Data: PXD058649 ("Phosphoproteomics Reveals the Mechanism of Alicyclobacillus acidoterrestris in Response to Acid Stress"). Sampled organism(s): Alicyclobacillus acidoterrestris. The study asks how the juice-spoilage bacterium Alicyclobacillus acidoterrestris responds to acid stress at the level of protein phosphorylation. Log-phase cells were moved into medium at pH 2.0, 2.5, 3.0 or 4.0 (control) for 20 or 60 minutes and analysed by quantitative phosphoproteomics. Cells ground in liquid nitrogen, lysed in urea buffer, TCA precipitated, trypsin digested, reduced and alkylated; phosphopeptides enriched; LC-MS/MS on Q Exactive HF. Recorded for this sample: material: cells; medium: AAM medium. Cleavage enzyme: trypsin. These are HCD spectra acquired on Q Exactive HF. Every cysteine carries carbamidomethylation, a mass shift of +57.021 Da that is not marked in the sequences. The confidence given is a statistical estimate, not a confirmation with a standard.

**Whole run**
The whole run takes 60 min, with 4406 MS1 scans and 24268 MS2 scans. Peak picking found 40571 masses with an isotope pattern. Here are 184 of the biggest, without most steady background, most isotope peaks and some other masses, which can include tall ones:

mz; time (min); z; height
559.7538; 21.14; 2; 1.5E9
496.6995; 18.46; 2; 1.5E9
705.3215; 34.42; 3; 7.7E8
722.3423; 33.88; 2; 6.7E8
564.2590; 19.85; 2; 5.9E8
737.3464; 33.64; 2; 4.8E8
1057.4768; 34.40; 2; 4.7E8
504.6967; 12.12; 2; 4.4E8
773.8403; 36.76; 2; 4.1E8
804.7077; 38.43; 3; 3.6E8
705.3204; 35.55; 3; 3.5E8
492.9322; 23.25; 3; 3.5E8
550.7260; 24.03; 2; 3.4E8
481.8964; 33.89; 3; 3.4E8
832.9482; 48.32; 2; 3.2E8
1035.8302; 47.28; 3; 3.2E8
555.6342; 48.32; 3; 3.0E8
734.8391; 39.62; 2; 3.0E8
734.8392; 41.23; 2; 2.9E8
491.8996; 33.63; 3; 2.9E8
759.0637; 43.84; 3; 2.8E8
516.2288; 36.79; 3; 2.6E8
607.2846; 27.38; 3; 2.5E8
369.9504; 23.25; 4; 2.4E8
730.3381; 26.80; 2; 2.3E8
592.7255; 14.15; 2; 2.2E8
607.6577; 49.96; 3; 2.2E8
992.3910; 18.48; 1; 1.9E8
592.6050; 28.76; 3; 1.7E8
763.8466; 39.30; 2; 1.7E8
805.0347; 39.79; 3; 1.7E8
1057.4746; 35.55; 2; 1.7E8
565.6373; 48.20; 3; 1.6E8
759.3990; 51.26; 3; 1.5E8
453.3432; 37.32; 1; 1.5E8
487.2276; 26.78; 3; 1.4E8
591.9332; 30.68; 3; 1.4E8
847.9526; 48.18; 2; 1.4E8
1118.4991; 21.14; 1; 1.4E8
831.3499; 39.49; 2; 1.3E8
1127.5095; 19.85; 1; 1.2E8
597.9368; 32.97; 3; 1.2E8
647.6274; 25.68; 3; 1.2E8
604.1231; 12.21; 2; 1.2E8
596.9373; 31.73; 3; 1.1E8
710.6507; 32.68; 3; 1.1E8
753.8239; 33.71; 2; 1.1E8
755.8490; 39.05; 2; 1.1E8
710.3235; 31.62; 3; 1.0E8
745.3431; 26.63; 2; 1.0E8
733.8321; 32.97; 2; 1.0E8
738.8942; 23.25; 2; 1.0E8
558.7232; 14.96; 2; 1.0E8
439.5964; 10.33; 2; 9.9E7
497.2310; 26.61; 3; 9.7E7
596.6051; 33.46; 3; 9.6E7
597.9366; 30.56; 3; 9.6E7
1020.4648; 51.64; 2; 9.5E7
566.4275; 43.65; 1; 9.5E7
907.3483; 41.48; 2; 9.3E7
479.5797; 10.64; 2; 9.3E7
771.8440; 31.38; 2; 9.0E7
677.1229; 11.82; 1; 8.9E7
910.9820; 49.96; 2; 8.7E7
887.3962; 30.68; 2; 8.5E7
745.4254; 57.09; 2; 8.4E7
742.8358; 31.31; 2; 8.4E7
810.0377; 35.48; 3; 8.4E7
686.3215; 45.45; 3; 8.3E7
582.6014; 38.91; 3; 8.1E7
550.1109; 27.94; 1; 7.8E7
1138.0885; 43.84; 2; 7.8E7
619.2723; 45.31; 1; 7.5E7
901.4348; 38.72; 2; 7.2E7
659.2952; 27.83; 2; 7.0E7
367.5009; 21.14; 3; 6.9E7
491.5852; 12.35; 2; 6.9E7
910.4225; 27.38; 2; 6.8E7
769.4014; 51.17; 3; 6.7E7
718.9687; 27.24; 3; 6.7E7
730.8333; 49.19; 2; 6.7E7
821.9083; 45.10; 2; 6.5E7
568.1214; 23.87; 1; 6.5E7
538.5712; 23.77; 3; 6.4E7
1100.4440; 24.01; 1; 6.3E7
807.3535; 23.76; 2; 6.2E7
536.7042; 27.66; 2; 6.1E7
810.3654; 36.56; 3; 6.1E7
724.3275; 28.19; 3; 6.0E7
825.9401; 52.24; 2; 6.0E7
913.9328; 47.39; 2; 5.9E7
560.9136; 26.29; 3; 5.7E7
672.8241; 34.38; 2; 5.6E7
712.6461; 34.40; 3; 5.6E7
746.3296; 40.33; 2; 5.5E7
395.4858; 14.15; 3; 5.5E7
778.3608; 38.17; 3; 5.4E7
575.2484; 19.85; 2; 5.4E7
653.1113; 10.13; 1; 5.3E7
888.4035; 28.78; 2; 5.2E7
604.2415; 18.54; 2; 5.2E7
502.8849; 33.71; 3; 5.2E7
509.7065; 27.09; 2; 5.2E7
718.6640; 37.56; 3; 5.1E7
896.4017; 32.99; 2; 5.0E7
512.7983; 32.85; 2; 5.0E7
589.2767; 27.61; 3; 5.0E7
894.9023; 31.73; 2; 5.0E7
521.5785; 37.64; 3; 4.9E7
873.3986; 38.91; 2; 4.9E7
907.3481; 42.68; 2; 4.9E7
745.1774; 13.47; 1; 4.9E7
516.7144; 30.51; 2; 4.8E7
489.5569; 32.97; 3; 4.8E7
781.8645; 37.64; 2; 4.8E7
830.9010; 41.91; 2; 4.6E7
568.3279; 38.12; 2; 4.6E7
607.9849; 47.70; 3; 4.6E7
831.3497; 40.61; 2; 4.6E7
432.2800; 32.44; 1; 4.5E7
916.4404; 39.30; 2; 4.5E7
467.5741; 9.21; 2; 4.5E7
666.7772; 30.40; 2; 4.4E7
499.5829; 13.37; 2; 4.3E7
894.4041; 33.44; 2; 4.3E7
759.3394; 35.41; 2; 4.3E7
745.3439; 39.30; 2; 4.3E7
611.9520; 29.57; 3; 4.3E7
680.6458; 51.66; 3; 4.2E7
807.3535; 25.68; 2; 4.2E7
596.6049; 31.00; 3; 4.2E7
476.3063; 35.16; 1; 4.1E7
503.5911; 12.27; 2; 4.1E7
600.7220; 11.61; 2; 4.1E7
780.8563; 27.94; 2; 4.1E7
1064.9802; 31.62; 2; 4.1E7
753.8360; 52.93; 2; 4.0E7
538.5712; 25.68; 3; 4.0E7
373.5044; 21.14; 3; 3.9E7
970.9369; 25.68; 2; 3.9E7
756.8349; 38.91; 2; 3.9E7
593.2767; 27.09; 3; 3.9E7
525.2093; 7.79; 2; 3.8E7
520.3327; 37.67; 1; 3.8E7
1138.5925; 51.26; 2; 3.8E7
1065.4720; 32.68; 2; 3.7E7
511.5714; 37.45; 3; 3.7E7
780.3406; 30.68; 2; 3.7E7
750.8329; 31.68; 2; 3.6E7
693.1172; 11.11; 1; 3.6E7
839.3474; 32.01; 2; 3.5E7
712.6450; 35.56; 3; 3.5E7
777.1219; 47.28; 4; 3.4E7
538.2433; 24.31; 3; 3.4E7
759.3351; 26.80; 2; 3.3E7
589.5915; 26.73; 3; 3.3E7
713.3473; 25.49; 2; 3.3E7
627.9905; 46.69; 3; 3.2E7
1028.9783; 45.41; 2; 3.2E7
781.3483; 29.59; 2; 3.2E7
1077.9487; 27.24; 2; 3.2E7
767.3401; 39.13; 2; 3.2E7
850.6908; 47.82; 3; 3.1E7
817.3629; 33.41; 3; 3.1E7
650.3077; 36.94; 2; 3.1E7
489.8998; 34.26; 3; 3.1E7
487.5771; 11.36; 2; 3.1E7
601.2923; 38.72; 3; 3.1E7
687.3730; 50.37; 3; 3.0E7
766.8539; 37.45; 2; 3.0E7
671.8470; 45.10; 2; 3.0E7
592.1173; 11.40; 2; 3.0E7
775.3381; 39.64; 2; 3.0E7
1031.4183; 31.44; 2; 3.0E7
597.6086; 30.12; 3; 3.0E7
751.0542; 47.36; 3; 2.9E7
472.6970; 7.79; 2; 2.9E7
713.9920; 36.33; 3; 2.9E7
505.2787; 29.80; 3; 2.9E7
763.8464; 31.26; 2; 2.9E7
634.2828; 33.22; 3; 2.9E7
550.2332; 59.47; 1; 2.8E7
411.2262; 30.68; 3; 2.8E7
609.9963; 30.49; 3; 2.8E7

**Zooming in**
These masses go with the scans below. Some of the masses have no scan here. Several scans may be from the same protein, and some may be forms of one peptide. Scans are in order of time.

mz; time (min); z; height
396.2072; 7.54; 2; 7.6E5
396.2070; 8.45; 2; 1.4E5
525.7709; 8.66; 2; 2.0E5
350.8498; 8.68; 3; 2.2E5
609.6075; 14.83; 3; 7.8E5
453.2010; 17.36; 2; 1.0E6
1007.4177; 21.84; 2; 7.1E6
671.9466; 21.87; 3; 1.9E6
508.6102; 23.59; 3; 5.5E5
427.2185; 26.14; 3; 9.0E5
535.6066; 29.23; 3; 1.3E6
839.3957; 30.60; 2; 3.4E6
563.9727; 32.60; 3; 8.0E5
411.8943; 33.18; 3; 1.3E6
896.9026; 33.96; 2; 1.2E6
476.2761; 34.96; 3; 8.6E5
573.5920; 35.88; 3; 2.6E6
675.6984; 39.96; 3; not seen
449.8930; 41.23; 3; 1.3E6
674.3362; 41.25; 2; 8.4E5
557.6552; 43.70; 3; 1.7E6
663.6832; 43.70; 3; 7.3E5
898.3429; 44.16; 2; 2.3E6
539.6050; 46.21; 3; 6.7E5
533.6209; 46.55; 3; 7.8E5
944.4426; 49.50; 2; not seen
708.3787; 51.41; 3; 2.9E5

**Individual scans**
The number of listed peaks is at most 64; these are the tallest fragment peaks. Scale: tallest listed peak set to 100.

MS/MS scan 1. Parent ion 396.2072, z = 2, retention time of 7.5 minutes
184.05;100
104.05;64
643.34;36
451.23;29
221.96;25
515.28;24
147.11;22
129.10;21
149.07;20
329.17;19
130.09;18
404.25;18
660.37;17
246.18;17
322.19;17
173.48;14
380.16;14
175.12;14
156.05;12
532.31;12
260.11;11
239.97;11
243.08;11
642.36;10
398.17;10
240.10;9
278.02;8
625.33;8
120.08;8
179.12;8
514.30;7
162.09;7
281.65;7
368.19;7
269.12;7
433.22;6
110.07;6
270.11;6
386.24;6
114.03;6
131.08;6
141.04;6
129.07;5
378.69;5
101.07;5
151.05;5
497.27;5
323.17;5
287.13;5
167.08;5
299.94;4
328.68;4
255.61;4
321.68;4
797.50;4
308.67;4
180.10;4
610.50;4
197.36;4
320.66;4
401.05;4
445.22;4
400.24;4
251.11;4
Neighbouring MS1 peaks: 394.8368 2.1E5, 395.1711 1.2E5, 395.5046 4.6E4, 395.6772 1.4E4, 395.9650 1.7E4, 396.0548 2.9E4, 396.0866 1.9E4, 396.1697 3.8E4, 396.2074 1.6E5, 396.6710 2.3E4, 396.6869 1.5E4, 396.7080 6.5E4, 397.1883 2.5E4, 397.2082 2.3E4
Annotation: 101.07 [imm(Q)] | 104.05 [imm(M)] | 129.10 [y1-H2O] | 130.09 [y1-NH3] | 147.11 [y1] | 243.08 [b2-NH3] | 246.18 [y2] | 260.11 [b2] | 269.12 [int(QGT-H2O)] | 287.13 [int(QGT)] | 321.68 [y6-H2O++] | 386.24 [y4-H2O] | 404.25 [y4] | 514.30 [y5-H2O] | 515.28 [y5-NH3] | 532.31 [y5] | 642.36 [y6-H2O] | 643.34 [y6-NH3] | 660.37 [y6]
First choice: MQQGTVK
Match probability: 98%
Source protein: Cold-shock protein (K1I37_16790, T0BTI2)

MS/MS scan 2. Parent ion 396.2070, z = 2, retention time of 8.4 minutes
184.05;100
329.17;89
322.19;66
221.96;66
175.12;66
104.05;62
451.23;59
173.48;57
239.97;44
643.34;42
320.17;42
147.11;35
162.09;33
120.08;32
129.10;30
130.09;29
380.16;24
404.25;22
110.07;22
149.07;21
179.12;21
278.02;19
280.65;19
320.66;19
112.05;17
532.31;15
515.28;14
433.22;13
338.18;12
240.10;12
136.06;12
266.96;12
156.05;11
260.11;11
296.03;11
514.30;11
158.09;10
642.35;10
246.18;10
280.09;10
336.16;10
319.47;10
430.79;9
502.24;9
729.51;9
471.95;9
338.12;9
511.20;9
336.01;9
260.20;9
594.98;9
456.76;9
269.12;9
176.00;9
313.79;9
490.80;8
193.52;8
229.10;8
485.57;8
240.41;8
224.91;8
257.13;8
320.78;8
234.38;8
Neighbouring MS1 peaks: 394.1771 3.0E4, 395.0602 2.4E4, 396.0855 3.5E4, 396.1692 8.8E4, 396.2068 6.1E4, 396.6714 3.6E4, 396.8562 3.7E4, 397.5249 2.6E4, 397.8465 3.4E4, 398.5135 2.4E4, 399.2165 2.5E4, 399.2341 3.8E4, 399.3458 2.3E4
The same precursor as scan 1. The peaks in common include scan 1's b2, y1, y2, y4 and y5.
Annotation: 104.05 [imm(M)] | 129.10 [y1-H2O] | 130.09 [y1-NH3] | 147.11 [y1] | 246.18 [y2] | 260.11 [b2] | 404.25 [y4] | 514.30 [y5-H2O] | 515.28 [y5-NH3] | 532.31 [y5] | 642.35 [y6-H2O] | 643.34 [y6-NH3]
First choice: MQQGTVK
Match probability: 90%
Source protein: Cold-shock protein (K1I37_16790, T0BTI2)

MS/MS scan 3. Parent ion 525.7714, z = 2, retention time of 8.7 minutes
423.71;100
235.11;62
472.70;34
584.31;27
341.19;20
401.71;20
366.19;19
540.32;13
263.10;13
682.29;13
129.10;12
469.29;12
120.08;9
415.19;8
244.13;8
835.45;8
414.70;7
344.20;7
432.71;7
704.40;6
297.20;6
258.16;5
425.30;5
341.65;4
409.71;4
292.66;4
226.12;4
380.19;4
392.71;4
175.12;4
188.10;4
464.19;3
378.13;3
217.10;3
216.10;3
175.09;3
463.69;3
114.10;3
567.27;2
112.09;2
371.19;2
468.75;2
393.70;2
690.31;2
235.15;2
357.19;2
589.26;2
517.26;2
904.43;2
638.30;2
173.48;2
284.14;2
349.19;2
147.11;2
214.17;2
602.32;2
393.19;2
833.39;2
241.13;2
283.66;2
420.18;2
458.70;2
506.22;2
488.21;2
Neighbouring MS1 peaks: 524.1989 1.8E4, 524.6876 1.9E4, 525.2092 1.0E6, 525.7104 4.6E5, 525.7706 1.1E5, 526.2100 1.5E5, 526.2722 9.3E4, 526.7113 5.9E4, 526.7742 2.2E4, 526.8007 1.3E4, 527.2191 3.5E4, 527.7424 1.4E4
Annotation: 112.09 [imm(R-NH3)] | 129.10 [y1-H2O] | 147.11 [y1] | 188.10 [a2] | 216.10 [b2] | 409.71 [y8-NH3++] | 468.75 [y9++] | 517.26 [precursor-NH3++] | 704.40 [y7] | 833.39 [b8] | 835.45 [y8] | 904.43 [b9]
First choice: NTMTSRAAAK
Match probability: 90%
Source protein: Large ribosomal subunit protein uL10 (rplJ, T0BYP9)

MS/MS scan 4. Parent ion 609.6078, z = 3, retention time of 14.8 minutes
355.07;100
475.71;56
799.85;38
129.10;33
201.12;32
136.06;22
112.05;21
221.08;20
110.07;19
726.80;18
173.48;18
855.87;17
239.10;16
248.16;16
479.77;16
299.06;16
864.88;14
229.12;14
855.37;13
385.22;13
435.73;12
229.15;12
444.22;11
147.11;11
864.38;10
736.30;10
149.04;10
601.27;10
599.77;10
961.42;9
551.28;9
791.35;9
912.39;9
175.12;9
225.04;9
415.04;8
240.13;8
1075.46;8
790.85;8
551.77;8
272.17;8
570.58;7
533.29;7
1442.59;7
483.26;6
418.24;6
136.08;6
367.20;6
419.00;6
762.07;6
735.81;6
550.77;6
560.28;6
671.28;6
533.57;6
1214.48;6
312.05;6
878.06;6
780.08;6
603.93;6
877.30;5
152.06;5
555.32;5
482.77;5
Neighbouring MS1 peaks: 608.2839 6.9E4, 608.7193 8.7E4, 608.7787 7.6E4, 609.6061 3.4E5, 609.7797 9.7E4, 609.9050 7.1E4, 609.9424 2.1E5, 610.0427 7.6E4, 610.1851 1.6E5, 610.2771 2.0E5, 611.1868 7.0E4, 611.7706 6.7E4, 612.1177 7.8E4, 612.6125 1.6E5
Annotation: 110.07 [imm(H)] | 129.10 [y1-H2O] | 136.08 [imm(Y)] | 147.11 [y1] | 201.12 [a2] | 229.12 [b2] | 248.16 [y2] | 367.20 [y3-H2O] | 385.22 [y3] | 533.57 [y12+++] | 555.32 [y5] | 603.93 [precursor-NH3+++] | 671.28 [y10++] | 726.80 [y11-H2O++] | 735.81 [y11++] | 790.85 [y12-H2O++] | 791.35 [y12-H2O++ M+1] | 799.85 [y12++] | 855.37 [y13-H2O++] | 855.87 [y13-H2O++ M+1] | 864.38 [y13++] | 864.88 [y13++ M+1] | 912.39 [y7] | 1075.46 [y8] | 1442.59 [b11]
First choice: VEKEEHYY(ph)NAVHTK
Match probability: 90%
Not ruled out: VEKEEHY(ph)YNAVHTK (10%)
The peaks do not settle the modification site.
Source protein: NAD-dependent epimerase/dehydratase family protein (K1I37_09425, T0C5U6)

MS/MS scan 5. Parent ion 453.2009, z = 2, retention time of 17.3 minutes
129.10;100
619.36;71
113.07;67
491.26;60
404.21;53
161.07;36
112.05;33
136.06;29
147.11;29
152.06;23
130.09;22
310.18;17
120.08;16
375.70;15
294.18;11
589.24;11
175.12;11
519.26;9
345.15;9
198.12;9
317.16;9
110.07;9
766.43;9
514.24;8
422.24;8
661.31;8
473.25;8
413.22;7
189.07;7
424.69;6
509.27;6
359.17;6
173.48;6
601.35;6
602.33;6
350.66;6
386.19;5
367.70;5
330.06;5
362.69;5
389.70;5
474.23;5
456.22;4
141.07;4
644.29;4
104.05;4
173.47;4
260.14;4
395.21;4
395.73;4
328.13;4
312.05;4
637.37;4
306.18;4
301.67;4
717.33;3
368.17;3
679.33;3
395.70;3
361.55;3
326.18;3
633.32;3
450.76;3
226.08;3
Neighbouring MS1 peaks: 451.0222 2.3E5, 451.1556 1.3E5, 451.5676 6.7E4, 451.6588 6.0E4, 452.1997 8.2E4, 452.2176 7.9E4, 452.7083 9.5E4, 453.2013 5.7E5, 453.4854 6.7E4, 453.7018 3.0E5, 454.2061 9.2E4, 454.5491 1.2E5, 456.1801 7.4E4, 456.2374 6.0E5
Annotation: 104.05 [imm(M)] | 120.08 [imm(F)] | 129.10 [y1-H2O] | 130.09 [y1-NH3] | 147.11 [y1] | 161.07 [a2] | 189.07 [b2] | 260.14 [int(MK)] | 294.18 [y2] | 310.18 [y5-H3PO4++] | 317.16 [b3] | 350.66 [y5-NH3++] | 359.17 [y5++] | 375.70 [y6-H3PO4++] | 386.19 [b4-H3PO4] | 404.21 [precursor-H3PO4++] | 422.24 [y3] | 424.69 [y6++] | 491.26 [y4-H3PO4] | 514.24 [b5-H3PO4] | 589.24 [y4] | 619.36 [y5-H3PO4] | 661.31 [b6-H3PO4] | 717.33 [y5]
First choice: GMKS(ph)QFK
Match probability: 99%
Source protein: Histidine--tRNA ligase (hisS, T0BKE8)

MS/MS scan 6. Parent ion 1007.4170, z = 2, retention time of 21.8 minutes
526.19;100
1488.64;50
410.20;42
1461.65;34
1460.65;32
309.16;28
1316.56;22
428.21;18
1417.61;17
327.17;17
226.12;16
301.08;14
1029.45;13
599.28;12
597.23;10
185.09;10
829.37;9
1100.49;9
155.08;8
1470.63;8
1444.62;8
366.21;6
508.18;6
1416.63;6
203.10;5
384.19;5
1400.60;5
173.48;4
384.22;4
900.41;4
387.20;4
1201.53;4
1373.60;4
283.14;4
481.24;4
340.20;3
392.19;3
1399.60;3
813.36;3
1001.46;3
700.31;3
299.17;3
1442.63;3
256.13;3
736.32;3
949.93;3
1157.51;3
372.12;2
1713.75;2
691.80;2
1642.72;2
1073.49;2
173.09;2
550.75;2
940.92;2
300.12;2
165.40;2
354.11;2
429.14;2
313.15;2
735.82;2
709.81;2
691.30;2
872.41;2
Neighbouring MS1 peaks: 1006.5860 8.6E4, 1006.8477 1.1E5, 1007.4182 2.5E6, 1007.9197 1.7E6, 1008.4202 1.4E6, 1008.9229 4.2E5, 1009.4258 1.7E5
Annotation: 155.08 [int(PG)] | 173.09 [int(AT)] | 203.10 [a2] | 226.12 [int(APG)] | 301.08 [y2] | 327.17 [int(TAPG)] | 354.11 [y3-H2O] | 372.12 [y3] | 387.20 [b3] | 428.21 [y5-H3PO4] | 429.14 [y4] | 508.18 [y5-H2O] | 526.19 [y5] | 550.75 [b10++] | 597.23 [y6] | 599.28 [b5] | 700.31 [b13-H2O++] | 735.82 [b14-H2O++] | 736.32 [b14-H2O++ M+1] | 829.37 [b7] | 872.41 [a8] | 900.41 [b8] | 1001.46 [a9] | 1029.45 [b9] | 1100.49 [b10] | 1201.53 [b11] | 1316.56 [b12] | 1399.60 [b13-H2O] | 1400.60 [b13-H2O M+1] | 1417.61 [b13] | 1460.65 [a14] | 1461.65 [a14 M+1] | 1470.63 [b14-H2O] | 1488.64 [b14] | 1642.72 [b16] | 1713.75 [b17]
First choice: TERPDTEAEATDTAPGAT(ph)T
Match probability: 85%
Not ruled out: TERPDTEAEATDTAPGATT(ph) (15%)
The peaks do not settle the modification site.
Source protein: Lysine--tRNA ligase (lysS, T0CAM0)

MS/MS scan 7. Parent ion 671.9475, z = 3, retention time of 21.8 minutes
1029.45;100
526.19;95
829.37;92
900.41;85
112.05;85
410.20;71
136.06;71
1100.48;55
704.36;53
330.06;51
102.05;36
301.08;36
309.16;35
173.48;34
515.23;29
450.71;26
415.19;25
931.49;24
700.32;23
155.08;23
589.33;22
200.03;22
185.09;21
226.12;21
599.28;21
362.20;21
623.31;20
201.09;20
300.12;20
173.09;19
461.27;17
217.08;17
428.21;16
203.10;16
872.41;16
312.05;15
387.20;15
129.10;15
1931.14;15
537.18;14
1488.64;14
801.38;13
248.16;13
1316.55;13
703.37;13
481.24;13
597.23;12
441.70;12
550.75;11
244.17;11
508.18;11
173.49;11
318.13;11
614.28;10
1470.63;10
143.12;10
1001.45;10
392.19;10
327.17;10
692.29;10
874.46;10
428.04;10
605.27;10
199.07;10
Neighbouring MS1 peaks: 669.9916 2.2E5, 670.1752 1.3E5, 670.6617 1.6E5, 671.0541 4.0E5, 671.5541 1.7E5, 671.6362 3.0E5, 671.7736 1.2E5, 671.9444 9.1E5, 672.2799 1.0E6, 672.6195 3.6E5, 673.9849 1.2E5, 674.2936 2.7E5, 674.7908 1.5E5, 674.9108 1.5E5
The same neutral mass as scan 6, in a different charge state and at about the same time. Shared peaks include that scan's b9, b10, b10++, b12, b14, y2, y5 and y6.
Annotation: 102.05 [y1-H2O] | 155.08 [int(PG)] | 173.09 [int(AT)] | 199.07 [int(DT-H2O)] | 201.09 [int(EA)] | 203.10 [a2] | 217.08 [int(DT)] | 226.12 [int(APG)] | 300.12 [int(TDT-H2O)] | 301.08 [y2] | 318.13 [int(TDT)] | 327.17 [int(TAPG)] | 387.20 [b3] | 415.19 [b7++] | 428.21 [y5-H3PO4] | 441.70 [b8-H2O++] | 450.71 [b8++] | 508.18 [y5-H2O] | 515.23 [b9++] | 526.19 [y5] | 550.75 [b10++] | 597.23 [y6] | 599.28 [b5] | 801.38 [a7] | 829.37 [b7] | 872.41 [a8] | 900.41 [b8] | 1001.45 [a9] | 1029.45 [b9] | 1100.48 [b10] | 1316.55 [b12] | 1470.63 [b14-H2O] | 1488.64 [b14]
First choice: TERPDTEAEATDTAPGAT(ph)T
Match probability: 50%
Not ruled out: TERPDTEAEATDTAPGATT(ph) (45%)
The peaks do not settle the modification site.
Source protein: Lysine--tRNA ligase (lysS, T0CAM0)

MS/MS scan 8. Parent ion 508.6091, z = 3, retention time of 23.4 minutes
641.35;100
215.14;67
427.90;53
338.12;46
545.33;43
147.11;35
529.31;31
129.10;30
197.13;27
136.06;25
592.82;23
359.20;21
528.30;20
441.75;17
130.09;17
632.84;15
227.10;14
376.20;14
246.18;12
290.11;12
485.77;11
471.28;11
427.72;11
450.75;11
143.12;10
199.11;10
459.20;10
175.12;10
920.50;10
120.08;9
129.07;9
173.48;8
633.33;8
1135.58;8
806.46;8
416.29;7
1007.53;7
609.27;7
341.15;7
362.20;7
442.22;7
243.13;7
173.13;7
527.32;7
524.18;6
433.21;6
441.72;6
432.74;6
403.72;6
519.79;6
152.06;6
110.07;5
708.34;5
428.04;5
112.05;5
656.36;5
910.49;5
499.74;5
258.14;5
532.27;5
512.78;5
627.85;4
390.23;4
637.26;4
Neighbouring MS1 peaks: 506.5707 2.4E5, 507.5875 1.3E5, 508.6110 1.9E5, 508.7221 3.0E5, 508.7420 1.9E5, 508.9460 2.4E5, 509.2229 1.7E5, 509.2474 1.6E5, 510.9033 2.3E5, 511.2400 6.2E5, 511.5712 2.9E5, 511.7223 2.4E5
Annotation: 129.10 [y1-H2O] | 130.09 [y1-NH3] | 147.11 [y1] | 215.14 [a2] | 243.13 [b2] | 258.14 [y2-NH3] | 341.15 [int(PEN)] | 362.20 [y3] | 427.90 [y11+++] | 471.28 [y8++] | 519.79 [y9-NH3++] | 528.30 [y9++] | 592.82 [y10++] | 632.84 [y11-NH3++] | 641.35 [y11++]
First choice: EIPENPRIVNSQK
Match probability: 99%
Source protein: Alanine--tRNA ligase (alaS, T0CUF4)

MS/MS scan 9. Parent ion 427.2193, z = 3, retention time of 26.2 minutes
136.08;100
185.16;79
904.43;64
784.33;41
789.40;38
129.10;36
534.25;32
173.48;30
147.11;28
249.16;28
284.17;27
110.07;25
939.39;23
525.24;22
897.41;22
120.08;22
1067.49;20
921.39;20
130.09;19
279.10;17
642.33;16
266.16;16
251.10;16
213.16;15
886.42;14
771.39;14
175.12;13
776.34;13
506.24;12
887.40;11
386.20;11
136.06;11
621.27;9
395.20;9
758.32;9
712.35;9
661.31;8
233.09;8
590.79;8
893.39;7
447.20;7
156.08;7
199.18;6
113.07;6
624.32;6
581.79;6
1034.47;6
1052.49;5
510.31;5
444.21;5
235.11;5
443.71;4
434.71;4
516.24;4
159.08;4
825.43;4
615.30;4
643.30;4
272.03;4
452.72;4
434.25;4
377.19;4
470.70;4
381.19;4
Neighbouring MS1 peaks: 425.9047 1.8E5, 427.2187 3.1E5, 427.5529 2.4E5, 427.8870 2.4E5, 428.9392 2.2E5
Annotation: 110.07 [imm(H)] | 120.08 [imm(F)] | 129.10 [y1-H2O] | 130.09 [y1-NH3] | 136.08 [imm(Y)] | 147.11 [y1] | 185.16 [a2] | 213.16 [b2] | 235.11 [int(FS)] | 251.10 [int(YD-CO)] | 266.16 [y2-H2O] | 279.10 [int(YD)] | 284.17 [y2] | 381.19 [y3-H2O] | 386.20 [y6-H2O++] | 395.20 [y6++] | 443.71 [y7-H2O++] | 452.72 [y7++] | 506.24 [int(DFSR)] | 525.24 [y8-H2O++] | 534.25 [y8++] | 581.79 [y9-H2O++] | 590.79 [y9++] | 624.32 [y5-H2O] | 642.33 [y5] | 771.39 [y6-H2O] | 789.40 [y6] | 886.42 [y7-H2O] | 887.40 [y7-NH3] | 904.43 [y7] | 1067.49 [y8]
First choice: VLYDFSRDHK
Match probability: 99%
Source protein: Large ribosomal subunit protein uL10 (rplJ, T0BYP9)

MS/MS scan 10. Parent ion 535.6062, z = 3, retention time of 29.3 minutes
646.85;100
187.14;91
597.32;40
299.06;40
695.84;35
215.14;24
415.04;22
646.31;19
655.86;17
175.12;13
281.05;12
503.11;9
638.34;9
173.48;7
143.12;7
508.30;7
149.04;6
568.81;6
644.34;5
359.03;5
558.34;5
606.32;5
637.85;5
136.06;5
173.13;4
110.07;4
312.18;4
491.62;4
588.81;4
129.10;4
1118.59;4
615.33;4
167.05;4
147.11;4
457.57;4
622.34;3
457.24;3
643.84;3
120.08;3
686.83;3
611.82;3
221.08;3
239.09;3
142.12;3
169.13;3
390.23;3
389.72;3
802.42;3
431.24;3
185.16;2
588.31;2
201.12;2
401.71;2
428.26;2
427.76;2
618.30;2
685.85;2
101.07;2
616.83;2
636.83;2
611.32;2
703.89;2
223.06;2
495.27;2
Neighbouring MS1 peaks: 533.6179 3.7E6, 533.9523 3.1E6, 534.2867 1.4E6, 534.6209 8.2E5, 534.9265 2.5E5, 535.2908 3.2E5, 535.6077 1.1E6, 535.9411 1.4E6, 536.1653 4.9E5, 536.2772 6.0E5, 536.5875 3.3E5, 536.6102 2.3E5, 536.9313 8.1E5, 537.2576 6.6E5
Annotation: 101.07 [imm(Q)] | 110.07 [imm(H)] | 120.08 [imm(F)] | 175.12 [y1] | 187.14 [a2] | 215.14 [b2] | 312.18 [y2] | 389.72 [y6++] | 431.24 [y7-H3PO4++] | 495.27 [y8-H3PO4++] | 508.30 [y4] | 568.81 [y9-H3PO4++] | 597.32 [y10-H3PO4++] | 622.34 [y5] | 646.31 [y10++] | 646.85 [y11-H3PO4++] | 686.83 [y11-H2O++] | 695.84 [y11++]
First choice: TIVGFQT(ph)RNPVHR
Match probability: 99%
Source protein: Sulfate adenylyltransferase (sat, A0A9E6ZUM4)

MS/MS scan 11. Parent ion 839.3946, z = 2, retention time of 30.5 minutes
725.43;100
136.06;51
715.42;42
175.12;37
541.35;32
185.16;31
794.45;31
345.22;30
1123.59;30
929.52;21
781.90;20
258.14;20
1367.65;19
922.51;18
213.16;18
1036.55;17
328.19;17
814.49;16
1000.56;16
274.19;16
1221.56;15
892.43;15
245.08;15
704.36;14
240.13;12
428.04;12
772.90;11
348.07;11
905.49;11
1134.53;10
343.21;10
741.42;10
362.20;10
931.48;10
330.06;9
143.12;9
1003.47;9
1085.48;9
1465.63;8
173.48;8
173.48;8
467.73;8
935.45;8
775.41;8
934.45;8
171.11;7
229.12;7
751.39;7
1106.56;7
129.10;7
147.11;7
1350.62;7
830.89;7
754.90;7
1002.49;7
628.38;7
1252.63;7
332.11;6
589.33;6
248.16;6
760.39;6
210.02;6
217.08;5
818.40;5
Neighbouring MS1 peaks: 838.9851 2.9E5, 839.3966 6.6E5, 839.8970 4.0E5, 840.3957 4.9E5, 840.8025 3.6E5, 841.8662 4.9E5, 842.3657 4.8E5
Annotation: 143.12 [int(VA-CO)] | 171.11 [int(VA)] | 175.12 [y1] | 185.16 [a2] | 213.16 [b2] | 217.08 [int(ES)] | 229.12 [int(LD)] | 245.08 [int(DE)] | 274.19 [y2] | 328.19 [b3] | 332.11 [int(DES)] | 345.22 [y3] | 541.35 [y5] | 628.38 [y6] | 725.43 [y7] | 794.45 [y8-H3PO4] | 830.89 [precursor-NH3++] | 892.43 [y8] | 922.51 [y9-H3PO4] | 1003.47 [y9-NH3] | 1036.55 [y10-H3PO4] | 1123.59 [y11-H3PO4] | 1134.53 [y10] | 1221.56 [y11] | 1252.63 [y12-H3PO4] | 1367.65 [y13-H3PO4] | 1465.63 [y13]
First choice: VLDESNQS(ph)PSPVAVR
Match probability: 99%
Source protein: O-methyltransferase (K1I37_04885, A0A9E6ZHQ9)

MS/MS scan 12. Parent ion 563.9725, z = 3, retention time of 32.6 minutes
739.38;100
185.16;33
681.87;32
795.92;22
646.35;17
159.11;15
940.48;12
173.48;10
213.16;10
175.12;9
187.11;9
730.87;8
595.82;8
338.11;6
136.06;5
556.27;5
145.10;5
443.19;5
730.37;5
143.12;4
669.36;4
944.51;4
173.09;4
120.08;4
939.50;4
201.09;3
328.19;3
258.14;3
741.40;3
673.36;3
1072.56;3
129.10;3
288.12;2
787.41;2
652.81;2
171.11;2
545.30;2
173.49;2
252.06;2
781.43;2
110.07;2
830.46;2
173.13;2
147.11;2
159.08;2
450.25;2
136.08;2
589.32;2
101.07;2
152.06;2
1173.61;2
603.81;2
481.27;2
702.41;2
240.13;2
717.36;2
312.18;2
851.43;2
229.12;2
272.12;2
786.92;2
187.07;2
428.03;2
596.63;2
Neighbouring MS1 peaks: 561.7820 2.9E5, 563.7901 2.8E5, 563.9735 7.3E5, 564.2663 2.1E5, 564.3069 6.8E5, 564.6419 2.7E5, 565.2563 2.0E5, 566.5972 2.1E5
Annotation: 101.07 [imm(Q)] | 120.08 [imm(F)] | 145.10 [int(AT-CO)] | 159.08 [int(DA-CO)] | 173.09 [int(AT)] | 175.12 [y1] | 185.16 [a2] | 187.07 [int(DA)] | 213.16 [b2] | 229.12 [int(LD)] | 288.12 [int(DAT)] | 328.19 [b3] | 450.25 [y3] | 481.27 [y7++] | 545.30 [y8++] | 589.32 [y4-NH3] | 595.82 [y9++] | 646.35 [y10++] | 681.87 [y11++] | 702.41 [y5-NH3] | 730.37 [y12-H2O++] | 730.87 [y12-NH3++] | 739.38 [y12++] | 786.92 [y13-H2O++] | 787.41 [y13-NH3++] | 795.92 [y13++] | 830.46 [y6-NH3] | 944.51 [y7-NH3] | 1072.56 [y8-NH3] | 1173.61 [y9-NH3]
First choice: VLDATTQNQLRQFR
Match probability: 99%
Source protein: ATP synthase subunit delta (atpH, T0D1Z2)

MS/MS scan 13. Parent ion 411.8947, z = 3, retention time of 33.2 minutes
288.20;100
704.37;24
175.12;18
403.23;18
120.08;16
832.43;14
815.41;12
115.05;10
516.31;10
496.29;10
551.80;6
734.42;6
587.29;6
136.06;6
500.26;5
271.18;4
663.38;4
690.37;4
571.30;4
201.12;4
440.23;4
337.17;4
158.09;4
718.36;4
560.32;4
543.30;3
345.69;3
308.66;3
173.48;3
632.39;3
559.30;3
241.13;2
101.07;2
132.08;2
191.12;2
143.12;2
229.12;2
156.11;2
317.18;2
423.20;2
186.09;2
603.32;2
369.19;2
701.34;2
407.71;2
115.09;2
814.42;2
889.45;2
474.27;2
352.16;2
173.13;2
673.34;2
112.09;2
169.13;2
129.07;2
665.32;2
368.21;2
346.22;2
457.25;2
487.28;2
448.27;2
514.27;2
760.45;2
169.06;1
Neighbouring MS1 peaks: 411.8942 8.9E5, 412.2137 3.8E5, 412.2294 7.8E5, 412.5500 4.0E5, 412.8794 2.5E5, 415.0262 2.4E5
Annotation: 101.07 [imm(Q)] | 112.09 [imm(R-NH3)] | 115.05 [b2] | 120.08 [imm(F)] | 158.09 [y1-NH3] | 175.12 [y1] | 186.09 [int(GQ)] | 201.12 [int(LD-CO)] | 229.12 [int(LD)] | 271.18 [y2-NH3] | 288.20 [y2] | 403.23 [y3] | 407.71 [b8-NH3++] | 457.25 [int(QTRA)] | 487.28 [y8-H2O++] | 496.29 [y8++] | 500.26 [b5] | 516.31 [y4] | 543.30 [a6] | 551.80 [y9-NH3++] | 560.32 [y9++] | 571.30 [b6] | 663.38 [y5] | 690.37 [a7] | 701.34 [b7-NH3] | 718.36 [b7] | 734.42 [y6] | 814.42 [b8-NH3]
First choice: GGQTRAFLDIR
Match probability: 99%
Source protein: NAD-dependent epimerase/dehydratase family protein (K1I37_09425, T0C5U6)

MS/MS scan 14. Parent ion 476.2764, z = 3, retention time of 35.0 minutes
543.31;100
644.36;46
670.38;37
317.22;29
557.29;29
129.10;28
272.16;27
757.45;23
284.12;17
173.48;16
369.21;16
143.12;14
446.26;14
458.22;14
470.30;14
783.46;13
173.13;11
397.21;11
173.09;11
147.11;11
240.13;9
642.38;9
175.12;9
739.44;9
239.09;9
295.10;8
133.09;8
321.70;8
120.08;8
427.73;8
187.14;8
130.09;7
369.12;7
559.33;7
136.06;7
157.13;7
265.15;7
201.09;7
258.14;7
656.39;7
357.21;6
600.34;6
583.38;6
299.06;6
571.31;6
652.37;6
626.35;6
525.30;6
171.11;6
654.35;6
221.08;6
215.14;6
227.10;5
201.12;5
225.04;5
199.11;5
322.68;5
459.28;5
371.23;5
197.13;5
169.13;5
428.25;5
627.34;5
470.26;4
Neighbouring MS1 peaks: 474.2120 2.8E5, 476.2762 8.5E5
Annotation: 129.10 [y1-H2O] | 130.09 [y1-NH3] | 143.12 [int(GL-CO)] | 147.11 [y1] | 171.11 [int(GL)] | 173.09 [a2] | 187.14 [int(LT-CO)] | 197.13 [int(LT-H2O)] | 199.11 [int(TP)] | 201.09 [b2] | 215.14 [int(LT)] | 227.10 [int(PE)] | 240.13 [int(EK-H2O)] | 258.14 [int(EK)] | 272.16 [y5++] | 284.12 [int(PEG)] | 317.22 [y3] | 322.68 [y6++] | 357.21 [int(KEV)] | 397.21 [int(PEGL)] | 428.25 [y4-H2O] | 446.26 [y4] | 458.22 [b4] | 470.30 [int(KEVL)] | 525.30 [y5-H2O] | 543.31 [y5] | 557.29 [b5] | 626.35 [y6-H2O] | 627.34 [y6-NH3] | 642.38 [a6] | 644.36 [y6] | 652.37 [b6-H2O] | 670.38 [b6] | 739.44 [y7-H2O] | 757.45 [y7] | 783.46 [b7]
First choice: AEKEVLLTPEGLK
Match probability: 99%
Source protein: Transcription elongation factor GreA (greA, T0CK45)

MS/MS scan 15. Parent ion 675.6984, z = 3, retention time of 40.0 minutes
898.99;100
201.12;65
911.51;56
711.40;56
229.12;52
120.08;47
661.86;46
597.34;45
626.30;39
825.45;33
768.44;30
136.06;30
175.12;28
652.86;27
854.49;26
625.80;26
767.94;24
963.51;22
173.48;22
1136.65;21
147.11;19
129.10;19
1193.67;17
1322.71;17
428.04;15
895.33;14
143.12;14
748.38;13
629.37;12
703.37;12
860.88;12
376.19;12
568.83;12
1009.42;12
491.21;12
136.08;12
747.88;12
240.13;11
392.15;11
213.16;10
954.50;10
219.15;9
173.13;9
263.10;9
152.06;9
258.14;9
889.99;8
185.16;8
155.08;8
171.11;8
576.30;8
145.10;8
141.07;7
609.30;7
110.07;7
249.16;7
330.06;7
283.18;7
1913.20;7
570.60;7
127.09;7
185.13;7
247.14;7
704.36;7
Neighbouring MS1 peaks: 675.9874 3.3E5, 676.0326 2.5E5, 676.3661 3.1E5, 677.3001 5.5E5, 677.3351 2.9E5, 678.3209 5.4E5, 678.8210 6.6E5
Annotation: 120.08 [imm(F)] | 127.09 [int(GP-CO)] | 155.08 [int(GP)] | 175.12 [y1] | 185.16 [int(IV-CO)] | 201.12 [a2] | 213.16 [int(IV)] | 229.12 [b2] | 263.10 [int(FD)] | 283.18 [int(GPK)] | 376.19 [b3] | 392.15 [int(EFD)] | 491.21 [b4] | 568.83 [y11++] | 597.34 [y12++] | 629.37 [y6] | 652.86 [y13-H2O++] | 661.86 [y13++] | 703.37 [b6] | 711.40 [y14++] | 767.94 [y15++] | 768.44 [y15++ M+1] | 825.45 [y16++] | 854.49 [y8] | 889.99 [y17-H2O++] | 898.99 [y17++] | 911.51 [y9] | 954.50 [y18-H2O++] | 963.51 [y18++] | 1136.65 [y11] | 1193.67 [y12] | 1322.71 [y13]
First choice: VEFDIVEGPKGPQAANVVR
Match probability: 99%
Source protein: Cold-shock protein (K1I37_16790, T0BTI2)

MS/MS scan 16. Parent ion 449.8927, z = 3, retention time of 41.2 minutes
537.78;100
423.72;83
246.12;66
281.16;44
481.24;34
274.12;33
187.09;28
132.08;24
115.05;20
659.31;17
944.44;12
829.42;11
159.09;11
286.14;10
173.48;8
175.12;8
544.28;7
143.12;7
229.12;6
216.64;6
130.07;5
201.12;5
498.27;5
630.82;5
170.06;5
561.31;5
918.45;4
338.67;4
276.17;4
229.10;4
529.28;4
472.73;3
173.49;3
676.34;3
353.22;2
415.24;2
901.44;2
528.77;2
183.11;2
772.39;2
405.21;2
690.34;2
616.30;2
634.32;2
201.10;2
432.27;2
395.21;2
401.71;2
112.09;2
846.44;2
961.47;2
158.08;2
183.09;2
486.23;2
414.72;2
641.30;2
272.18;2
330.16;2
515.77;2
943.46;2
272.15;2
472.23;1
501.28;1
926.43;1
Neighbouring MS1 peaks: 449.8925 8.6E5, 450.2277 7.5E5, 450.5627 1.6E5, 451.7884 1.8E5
Annotation: 112.09 [imm(R-NH3)] | 159.09 [imm(W)] | 175.12 [y1] | 201.12 [int(LD-CO)] | 216.64 [y3++] | 229.12 [int(LD)] | 246.12 [a2] | 272.15 [y4-H2O++] | 274.12 [b2] | 276.17 [y2] | 281.16 [y4++] | 286.14 [int(LDG)] | 330.16 [y5-NH3++] | 338.67 [y5++] | 395.21 [y6++] | 414.72 [y7-H2O++] | 415.24 [y3-NH3] | 423.72 [y7++] | 432.27 [y3] | 472.23 [y8-H2O++] | 472.73 [y8-NH3++] | 481.24 [y8++] | 528.77 [y9-H2O++] | 537.78 [y9++] | 544.28 [y4-NH3] | 561.31 [y4] | 630.82 [y10++] | 659.31 [y5-NH3] | 676.34 [y5] | 772.39 [y6-NH3] | 829.42 [y7-NH3] | 846.44 [y7] | 943.46 [y8-H2O] | 944.44 [y8-NH3] | 961.47 [y8]
First choice: SWLDGLDERTR
Match probability: 99%
Source protein: DUF86 domain-containing protein (K1I37_08280, T0C6V5)

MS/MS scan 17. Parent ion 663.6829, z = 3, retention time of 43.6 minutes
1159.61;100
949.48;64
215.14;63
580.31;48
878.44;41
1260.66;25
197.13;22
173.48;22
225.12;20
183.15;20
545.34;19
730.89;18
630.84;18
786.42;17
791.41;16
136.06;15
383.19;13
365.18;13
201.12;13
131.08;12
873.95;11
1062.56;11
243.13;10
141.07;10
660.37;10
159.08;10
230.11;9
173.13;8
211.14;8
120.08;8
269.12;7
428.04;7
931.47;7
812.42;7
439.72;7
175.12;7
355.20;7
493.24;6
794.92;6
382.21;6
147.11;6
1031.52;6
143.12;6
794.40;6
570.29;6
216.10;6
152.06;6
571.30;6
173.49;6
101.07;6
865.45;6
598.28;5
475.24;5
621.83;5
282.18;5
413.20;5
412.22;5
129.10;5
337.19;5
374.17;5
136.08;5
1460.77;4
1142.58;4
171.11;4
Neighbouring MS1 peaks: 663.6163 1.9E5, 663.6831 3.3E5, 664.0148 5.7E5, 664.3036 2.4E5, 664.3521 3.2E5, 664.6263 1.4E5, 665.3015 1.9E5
Annotation: 101.07 [imm(Q)] | 129.10 [y1-H2O] | 131.08 [int(GT-CO)] | 141.07 [int(GT-H2O)] | 143.12 [int(LG-CO)] | 147.11 [y1] | 159.08 [int(GT)] | 171.11 [int(LG)] | 173.13 [int(SL-CO)] | 183.15 [int(PI-CO)] | 201.12 [int(SL)] | 211.14 [int(PI)] | 215.14 [a2] | 216.10 [int(QS)] | 225.12 [b2-H2O] | 230.11 [int(TQ)] | 243.13 [b2] | 282.18 [int(PIA)] | 374.17 [int(GTQS)] | 383.19 [b4-H2O] | 439.72 [y7++] | 475.24 [y8++] | 545.34 [y4] | 571.30 [y10-H2O++] | 580.31 [y10++] | 598.28 [b6-H2O] | 621.83 [y11-H2O++] | 630.84 [y11++] | 660.37 [y5] | 730.89 [y13++] | 786.42 [y14-NH3++] | 791.41 [y6] | 794.92 [y14++] | 812.42 [b8-H2O] | 865.45 [y16-NH3++] | 873.95 [y16++] | 878.44 [y7] | 931.47 [y8-H2O] | 949.48 [y8] | 1062.56 [y9] | 1142.58 [y10-NH3] | 1159.61 [y10] | 1260.66 [y11] | 1460.77 [y13]
First choice: ELGTQSLTPIASMDERLK
Match probability: 99%
Source protein: NAD-dependent epimerase/dehydratase family protein (K1I37_09425, T0C5U6)

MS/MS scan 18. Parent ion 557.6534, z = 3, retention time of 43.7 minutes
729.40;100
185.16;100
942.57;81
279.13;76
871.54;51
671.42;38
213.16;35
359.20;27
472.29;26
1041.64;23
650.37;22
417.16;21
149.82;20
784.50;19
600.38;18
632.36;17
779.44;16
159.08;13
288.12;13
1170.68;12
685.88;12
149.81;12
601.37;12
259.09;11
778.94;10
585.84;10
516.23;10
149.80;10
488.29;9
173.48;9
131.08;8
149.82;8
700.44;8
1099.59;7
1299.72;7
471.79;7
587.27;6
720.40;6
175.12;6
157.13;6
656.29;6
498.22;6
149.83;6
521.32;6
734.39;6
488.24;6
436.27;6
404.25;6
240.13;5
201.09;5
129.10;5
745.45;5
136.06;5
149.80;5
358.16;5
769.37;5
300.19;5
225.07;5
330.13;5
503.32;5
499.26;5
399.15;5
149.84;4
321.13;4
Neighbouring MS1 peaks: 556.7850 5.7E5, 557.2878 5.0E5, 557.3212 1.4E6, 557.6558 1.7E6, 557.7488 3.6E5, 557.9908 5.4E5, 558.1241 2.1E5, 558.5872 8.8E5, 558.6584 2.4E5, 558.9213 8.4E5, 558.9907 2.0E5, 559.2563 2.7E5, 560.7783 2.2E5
Annotation: 131.08 [int(SA-CO)] | 159.08 [int(SA)] | 175.12 [y1] | 185.16 [a2] | 201.09 [int(AE)] | 213.16 [b2] | 259.09 [int(EE)] | 288.12 [int(SAE)] | 300.19 [b3] | 330.13 [int(AEE)] | 358.16 [int(EEV)] | 359.20 [y3] | 417.16 [int(SAEE)] | 436.27 [y8++] | 471.79 [y9++] | 472.29 [y4] | 521.32 [y10++] | 585.84 [y11++] | 600.38 [y5] | 650.37 [y12++] | 671.42 [y6] | 685.88 [y13++] | 720.40 [y14-H2O++] | 729.40 [y14++] | 778.94 [y15++] | 779.44 [y15++ M+1] | 784.50 [y7] | 871.54 [y8] | 942.57 [y9] | 1041.64 [y10] | 1170.68 [y11] | 1299.72 [y12]
First choice: IVSAEEVASIAKLPSR via the M+1 peak
Match probability: 99%
Source protein: Large ribosomal subunit protein uL10 (rplJ, T0BYP9)

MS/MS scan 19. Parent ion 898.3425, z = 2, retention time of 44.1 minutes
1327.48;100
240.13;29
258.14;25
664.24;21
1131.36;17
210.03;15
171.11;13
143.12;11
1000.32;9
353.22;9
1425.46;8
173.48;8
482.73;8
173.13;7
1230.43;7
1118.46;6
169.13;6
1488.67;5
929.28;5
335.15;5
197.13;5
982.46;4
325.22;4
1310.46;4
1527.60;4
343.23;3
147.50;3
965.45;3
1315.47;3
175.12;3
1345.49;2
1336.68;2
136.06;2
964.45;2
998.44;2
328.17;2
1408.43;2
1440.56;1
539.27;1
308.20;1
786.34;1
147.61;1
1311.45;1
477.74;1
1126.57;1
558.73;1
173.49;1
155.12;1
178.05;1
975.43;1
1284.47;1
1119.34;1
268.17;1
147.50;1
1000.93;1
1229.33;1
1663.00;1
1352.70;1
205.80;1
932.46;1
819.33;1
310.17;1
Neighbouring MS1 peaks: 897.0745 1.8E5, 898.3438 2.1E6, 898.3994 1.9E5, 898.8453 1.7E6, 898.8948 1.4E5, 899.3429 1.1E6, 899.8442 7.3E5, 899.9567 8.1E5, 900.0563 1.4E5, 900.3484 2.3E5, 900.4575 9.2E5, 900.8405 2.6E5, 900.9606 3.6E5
Annotation: nothing assigned
First choice: no reliable match

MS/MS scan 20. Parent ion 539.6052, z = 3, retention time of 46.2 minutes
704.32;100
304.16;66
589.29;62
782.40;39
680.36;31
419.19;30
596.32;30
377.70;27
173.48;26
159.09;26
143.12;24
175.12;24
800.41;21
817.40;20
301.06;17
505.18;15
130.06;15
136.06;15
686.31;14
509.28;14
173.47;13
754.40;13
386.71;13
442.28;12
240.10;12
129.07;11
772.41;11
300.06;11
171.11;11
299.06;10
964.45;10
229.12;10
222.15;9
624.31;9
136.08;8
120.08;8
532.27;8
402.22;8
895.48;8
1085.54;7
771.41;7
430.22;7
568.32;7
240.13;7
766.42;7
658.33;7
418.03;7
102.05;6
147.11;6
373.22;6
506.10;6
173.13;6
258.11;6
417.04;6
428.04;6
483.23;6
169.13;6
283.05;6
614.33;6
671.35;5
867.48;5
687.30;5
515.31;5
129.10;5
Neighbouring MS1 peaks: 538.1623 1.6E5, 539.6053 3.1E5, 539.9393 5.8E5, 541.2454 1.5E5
Annotation: 102.05 [a1] | 143.12 [int(GL-CO)] | 159.09 [imm(W)] | 171.11 [int(GL)] | 175.12 [y1] | 229.12 [int(LD)] | 240.10 [b2-H2O] | 258.11 [b2] | 304.16 [y2] | 419.19 [y3] | 430.22 [int(RSW)] | 509.28 [b4-H2O] | 532.27 [y4] | 589.29 [y5] | 596.32 [b5-H2O] | 614.33 [b5] | 671.35 [y11-H2O++] | 680.36 [y11++] | 686.31 [y6-H2O] | 687.30 [y6-NH3] | 704.32 [y6] | 772.41 [a6] | 782.40 [b6-H2O] | 800.41 [b6] | 817.40 [y7] | 895.48 [b7-H2O] | 1085.54 [b9]
First choice: EQIRSWLDGLDER
Match probability: 99%
Source protein: DUF86 domain-containing protein (K1I37_08280, T0C6V5)

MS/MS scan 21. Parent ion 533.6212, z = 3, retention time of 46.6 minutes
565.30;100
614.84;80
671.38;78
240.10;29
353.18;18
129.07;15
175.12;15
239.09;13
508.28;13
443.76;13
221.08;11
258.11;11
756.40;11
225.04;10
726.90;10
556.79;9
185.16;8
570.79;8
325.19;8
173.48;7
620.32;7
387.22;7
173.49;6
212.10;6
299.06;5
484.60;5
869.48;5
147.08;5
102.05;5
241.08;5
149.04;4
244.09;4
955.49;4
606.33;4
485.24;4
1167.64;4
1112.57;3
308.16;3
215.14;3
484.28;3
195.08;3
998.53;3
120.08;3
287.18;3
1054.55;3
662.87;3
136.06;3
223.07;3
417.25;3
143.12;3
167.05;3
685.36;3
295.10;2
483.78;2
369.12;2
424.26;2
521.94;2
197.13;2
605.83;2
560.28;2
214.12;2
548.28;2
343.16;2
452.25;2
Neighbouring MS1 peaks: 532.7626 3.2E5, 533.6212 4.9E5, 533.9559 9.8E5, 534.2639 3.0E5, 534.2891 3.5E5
Annotation: 102.05 [a1] | 175.12 [y1] | 214.12 [int(VN)] | 240.10 [b2-H2O] | 241.08 [b2-NH3] | 244.09 [int(NE)] | 258.11 [b2] | 287.18 [y4++] | 343.16 [int(VNE)] | 353.18 [b3-H2O] | 387.22 [y6++] | 417.25 [y3] | 443.76 [y7++] | 452.25 [b4-H2O] | 508.28 [y8++] | 556.79 [y9-NH3++] | 565.30 [y9++] | 605.83 [y10-H2O++] | 606.33 [y10-NH3++] | 614.84 [y10++] | 662.87 [y11-NH3++] | 671.38 [y11++] | 685.36 [y5-NH3] | 726.90 [y12-NH3++] | 756.40 [y6-NH3] | 869.48 [y7-NH3] | 998.53 [y8-NH3] | 1112.57 [y9-NH3]
First choice: EQLVNEIAERIER
Match probability: 99%
Source protein: Large ribosomal subunit protein uL10 (rplJ, T0BYP9)

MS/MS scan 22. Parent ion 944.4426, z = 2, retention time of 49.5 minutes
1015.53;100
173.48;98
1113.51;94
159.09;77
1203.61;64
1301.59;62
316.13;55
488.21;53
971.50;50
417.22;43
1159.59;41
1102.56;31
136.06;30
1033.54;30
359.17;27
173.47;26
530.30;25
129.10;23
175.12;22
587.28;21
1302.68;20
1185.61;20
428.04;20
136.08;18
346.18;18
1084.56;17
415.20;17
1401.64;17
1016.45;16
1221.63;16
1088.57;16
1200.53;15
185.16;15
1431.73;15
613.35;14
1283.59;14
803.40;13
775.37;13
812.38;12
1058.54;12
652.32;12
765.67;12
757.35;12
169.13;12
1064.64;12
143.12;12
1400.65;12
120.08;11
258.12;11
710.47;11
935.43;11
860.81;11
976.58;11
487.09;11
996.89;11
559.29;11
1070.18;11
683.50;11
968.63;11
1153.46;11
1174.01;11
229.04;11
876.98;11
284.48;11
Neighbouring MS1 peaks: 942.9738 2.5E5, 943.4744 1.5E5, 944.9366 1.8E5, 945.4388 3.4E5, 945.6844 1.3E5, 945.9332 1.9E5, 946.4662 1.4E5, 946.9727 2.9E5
Annotation: 120.08 [imm(F)] | 159.09 [imm(W)] | 175.12 [y1] | 258.12 [int(AW)] | 316.13 [int(WE)] | 346.18 [y4] | 359.17 [b3] | 415.20 [int(WEV)] | 417.22 [y5] | 488.21 [b4] | 530.30 [y6] | 559.29 [a5] | 587.28 [b5] | 613.35 [y7-H3PO4] | 757.35 [b7-H2O] | 775.37 [b7] | 935.43 [precursor-H2O++] | 1015.53 [y11-H3PO4] | 1016.45 [y10] | 1102.56 [y12-H3PO4] | 1113.51 [y11] | 1200.53 [y12] | 1203.61 [y13-H3PO4] | 1283.59 [y13-H2O] | 1301.59 [y13] | 1302.68 [y14-H3PO4] | 1400.65 [y14] | 1431.73 [y15-H3PO4]
First choice: TAWEVTSPGFTT(ph)IAGGGR
Match probability: 65%
Not ruled out: TAWEVTSPGFT(ph)TIAGGGR (25%)
The peaks do not settle the modification site.
Source protein: Histidine--tRNA ligase (hisS, T0BKE8)

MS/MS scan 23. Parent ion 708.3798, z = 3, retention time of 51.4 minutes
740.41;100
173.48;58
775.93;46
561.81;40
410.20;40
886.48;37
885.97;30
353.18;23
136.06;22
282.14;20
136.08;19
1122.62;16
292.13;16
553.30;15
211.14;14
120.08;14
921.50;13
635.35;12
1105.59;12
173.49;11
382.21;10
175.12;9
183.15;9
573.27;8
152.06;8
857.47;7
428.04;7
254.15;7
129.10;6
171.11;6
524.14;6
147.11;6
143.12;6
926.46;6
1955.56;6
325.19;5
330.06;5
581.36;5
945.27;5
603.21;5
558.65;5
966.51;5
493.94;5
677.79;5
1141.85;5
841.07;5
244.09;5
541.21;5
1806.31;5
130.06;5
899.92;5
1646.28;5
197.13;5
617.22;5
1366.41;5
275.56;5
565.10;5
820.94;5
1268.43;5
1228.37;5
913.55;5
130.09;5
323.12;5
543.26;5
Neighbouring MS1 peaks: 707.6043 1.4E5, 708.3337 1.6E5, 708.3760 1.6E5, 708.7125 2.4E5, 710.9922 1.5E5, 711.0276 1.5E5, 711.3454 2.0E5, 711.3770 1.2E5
Annotation: 120.08 [imm(F)] | 136.08 [imm(Y)] | 143.12 [int(AV-CO)] | 171.11 [int(AV)] | 175.12 [y1] | 183.15 [int(PL-CO)] | 211.14 [int(PL)] | 254.15 [a3] | 282.14 [b3] | 292.13 [int(AGY)] | 325.19 [a4] | 353.18 [b4] | 382.21 [a5] | 410.20 [b5] | 553.30 [y9-NH3++] | 561.81 [y9++] | 573.27 [b6] | 581.36 [y4] | 635.35 [y10++] | 740.41 [y12++] | 775.93 [y13++] | 857.47 [y14++] | 885.97 [y15++] | 886.48 [y15++ M+1] | 921.50 [y16++] | 1105.59 [y9-NH3] | 1122.62 [y9]
First choice: (pyro)-QAVAGYAPLFPPFAEHIRR
Match probability: 99%
Source protein: DUF86 domain-containing protein (K1I37_08280, T0C6V5)

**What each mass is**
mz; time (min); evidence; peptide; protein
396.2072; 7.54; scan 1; MQQGTVK; Cold-shock protein (T0BTI2)
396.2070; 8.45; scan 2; MQQGTVK; Cold-shock protein (T0BTI2)
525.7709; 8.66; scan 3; NTMTSRAAAK; rplJ
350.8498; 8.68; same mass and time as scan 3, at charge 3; NTMTSRAAAK; rplJ
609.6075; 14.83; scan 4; VEKEEHYY(ph)NAVHTK (site uncertain); NAD-dependent epimerase/dehydratase family protein (T0C5U6)
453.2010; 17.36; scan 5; GMKS(ph)QFK; hisS
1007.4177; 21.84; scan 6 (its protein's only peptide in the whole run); TERPDTEAEATDTAPGAT(ph)T (site uncertain); lysS (rests on one peptide)
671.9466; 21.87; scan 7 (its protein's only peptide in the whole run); TERPDTEAEATDTAPGAT(ph)T (site uncertain); lysS (rests on one peptide)
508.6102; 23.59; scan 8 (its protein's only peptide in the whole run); EIPENPRIVNSQK; alaS (rests on one peptide)
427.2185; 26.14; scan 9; VLYDFSRDHK; rplJ
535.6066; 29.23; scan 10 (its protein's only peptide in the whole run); TIVGFQT(ph)RNPVHR; sat (rests on one peptide)
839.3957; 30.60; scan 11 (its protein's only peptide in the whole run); VLDESNQS(ph)PSPVAVR; O-methyltransferase (A0A9E6ZHQ9) (rests on one peptide)
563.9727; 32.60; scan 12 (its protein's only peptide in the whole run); VLDATTQNQLRQFR; atpH (rests on one peptide)
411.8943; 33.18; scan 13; GGQTRAFLDIR; NAD-dependent epimerase/dehydratase family protein (T0C5U6)
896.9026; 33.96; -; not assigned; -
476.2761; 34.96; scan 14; AEKEVLLTPEGLK; greA
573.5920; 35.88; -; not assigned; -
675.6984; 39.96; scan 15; VEFDIVEGPKGPQAANVVR; Cold-shock protein (T0BTI2)
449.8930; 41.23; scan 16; SWLDGLDERTR; DUF86 domain-containing protein (T0C6V5)
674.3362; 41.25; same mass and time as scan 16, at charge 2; SWLDGLDERTR; DUF86 domain-containing protein (T0C6V5)
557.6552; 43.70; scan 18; IVSAEEVASIAKLPSR via the M+1 peak; rplJ
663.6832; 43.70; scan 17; ELGTQSLTPIASMDERLK; NAD-dependent epimerase/dehydratase family protein (T0C5U6)
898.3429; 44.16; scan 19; not assigned; -
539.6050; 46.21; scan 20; EQIRSWLDGLDER; DUF86 domain-containing protein (T0C6V5)
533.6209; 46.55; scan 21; EQLVNEIAERIER; rplJ
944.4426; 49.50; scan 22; TAWEVTSPGFTT(ph)IAGGGR (site uncertain); hisS
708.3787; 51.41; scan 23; (pyro)-QAVAGYAPLFPPFAEHIRR; DUF86 domain-containing protein (T0C6V5)

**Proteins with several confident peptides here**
- Scans 1, 2 and 15: 2 peptides of Cold-shock protein (K1I37_16790, T0BTI2). These scans cover residues 1-7 and 47-65 of its 66 residues.
- Scans 3, 9, 18 and 21: 4 peptides of Large ribosomal subunit protein uL10 (rplJ, T0BYP9). These scans cover residues 18-30, 66-75, 104-113 and 126-141 of its 180 residues.
- Scans 4, 13 and 17: 3 peptides of NAD-dependent epimerase/dehydratase family protein (K1I37_09425, T0C5U6). These scans cover residues 41-58, 258-268 and 327-340 of its 382 residues.
- Scans 5 and 22: 2 peptides of Histidine--tRNA ligase (hisS, T0BKE8). These scans cover residues 267-284 and 363-369 of its 428 residues.
- Scans 16, 20 and 23: 3 peptides of DUF86 domain-containing protein (K1I37_08280, T0C6V5). These scans cover residues 9-23 and 120-138 of its 142 residues.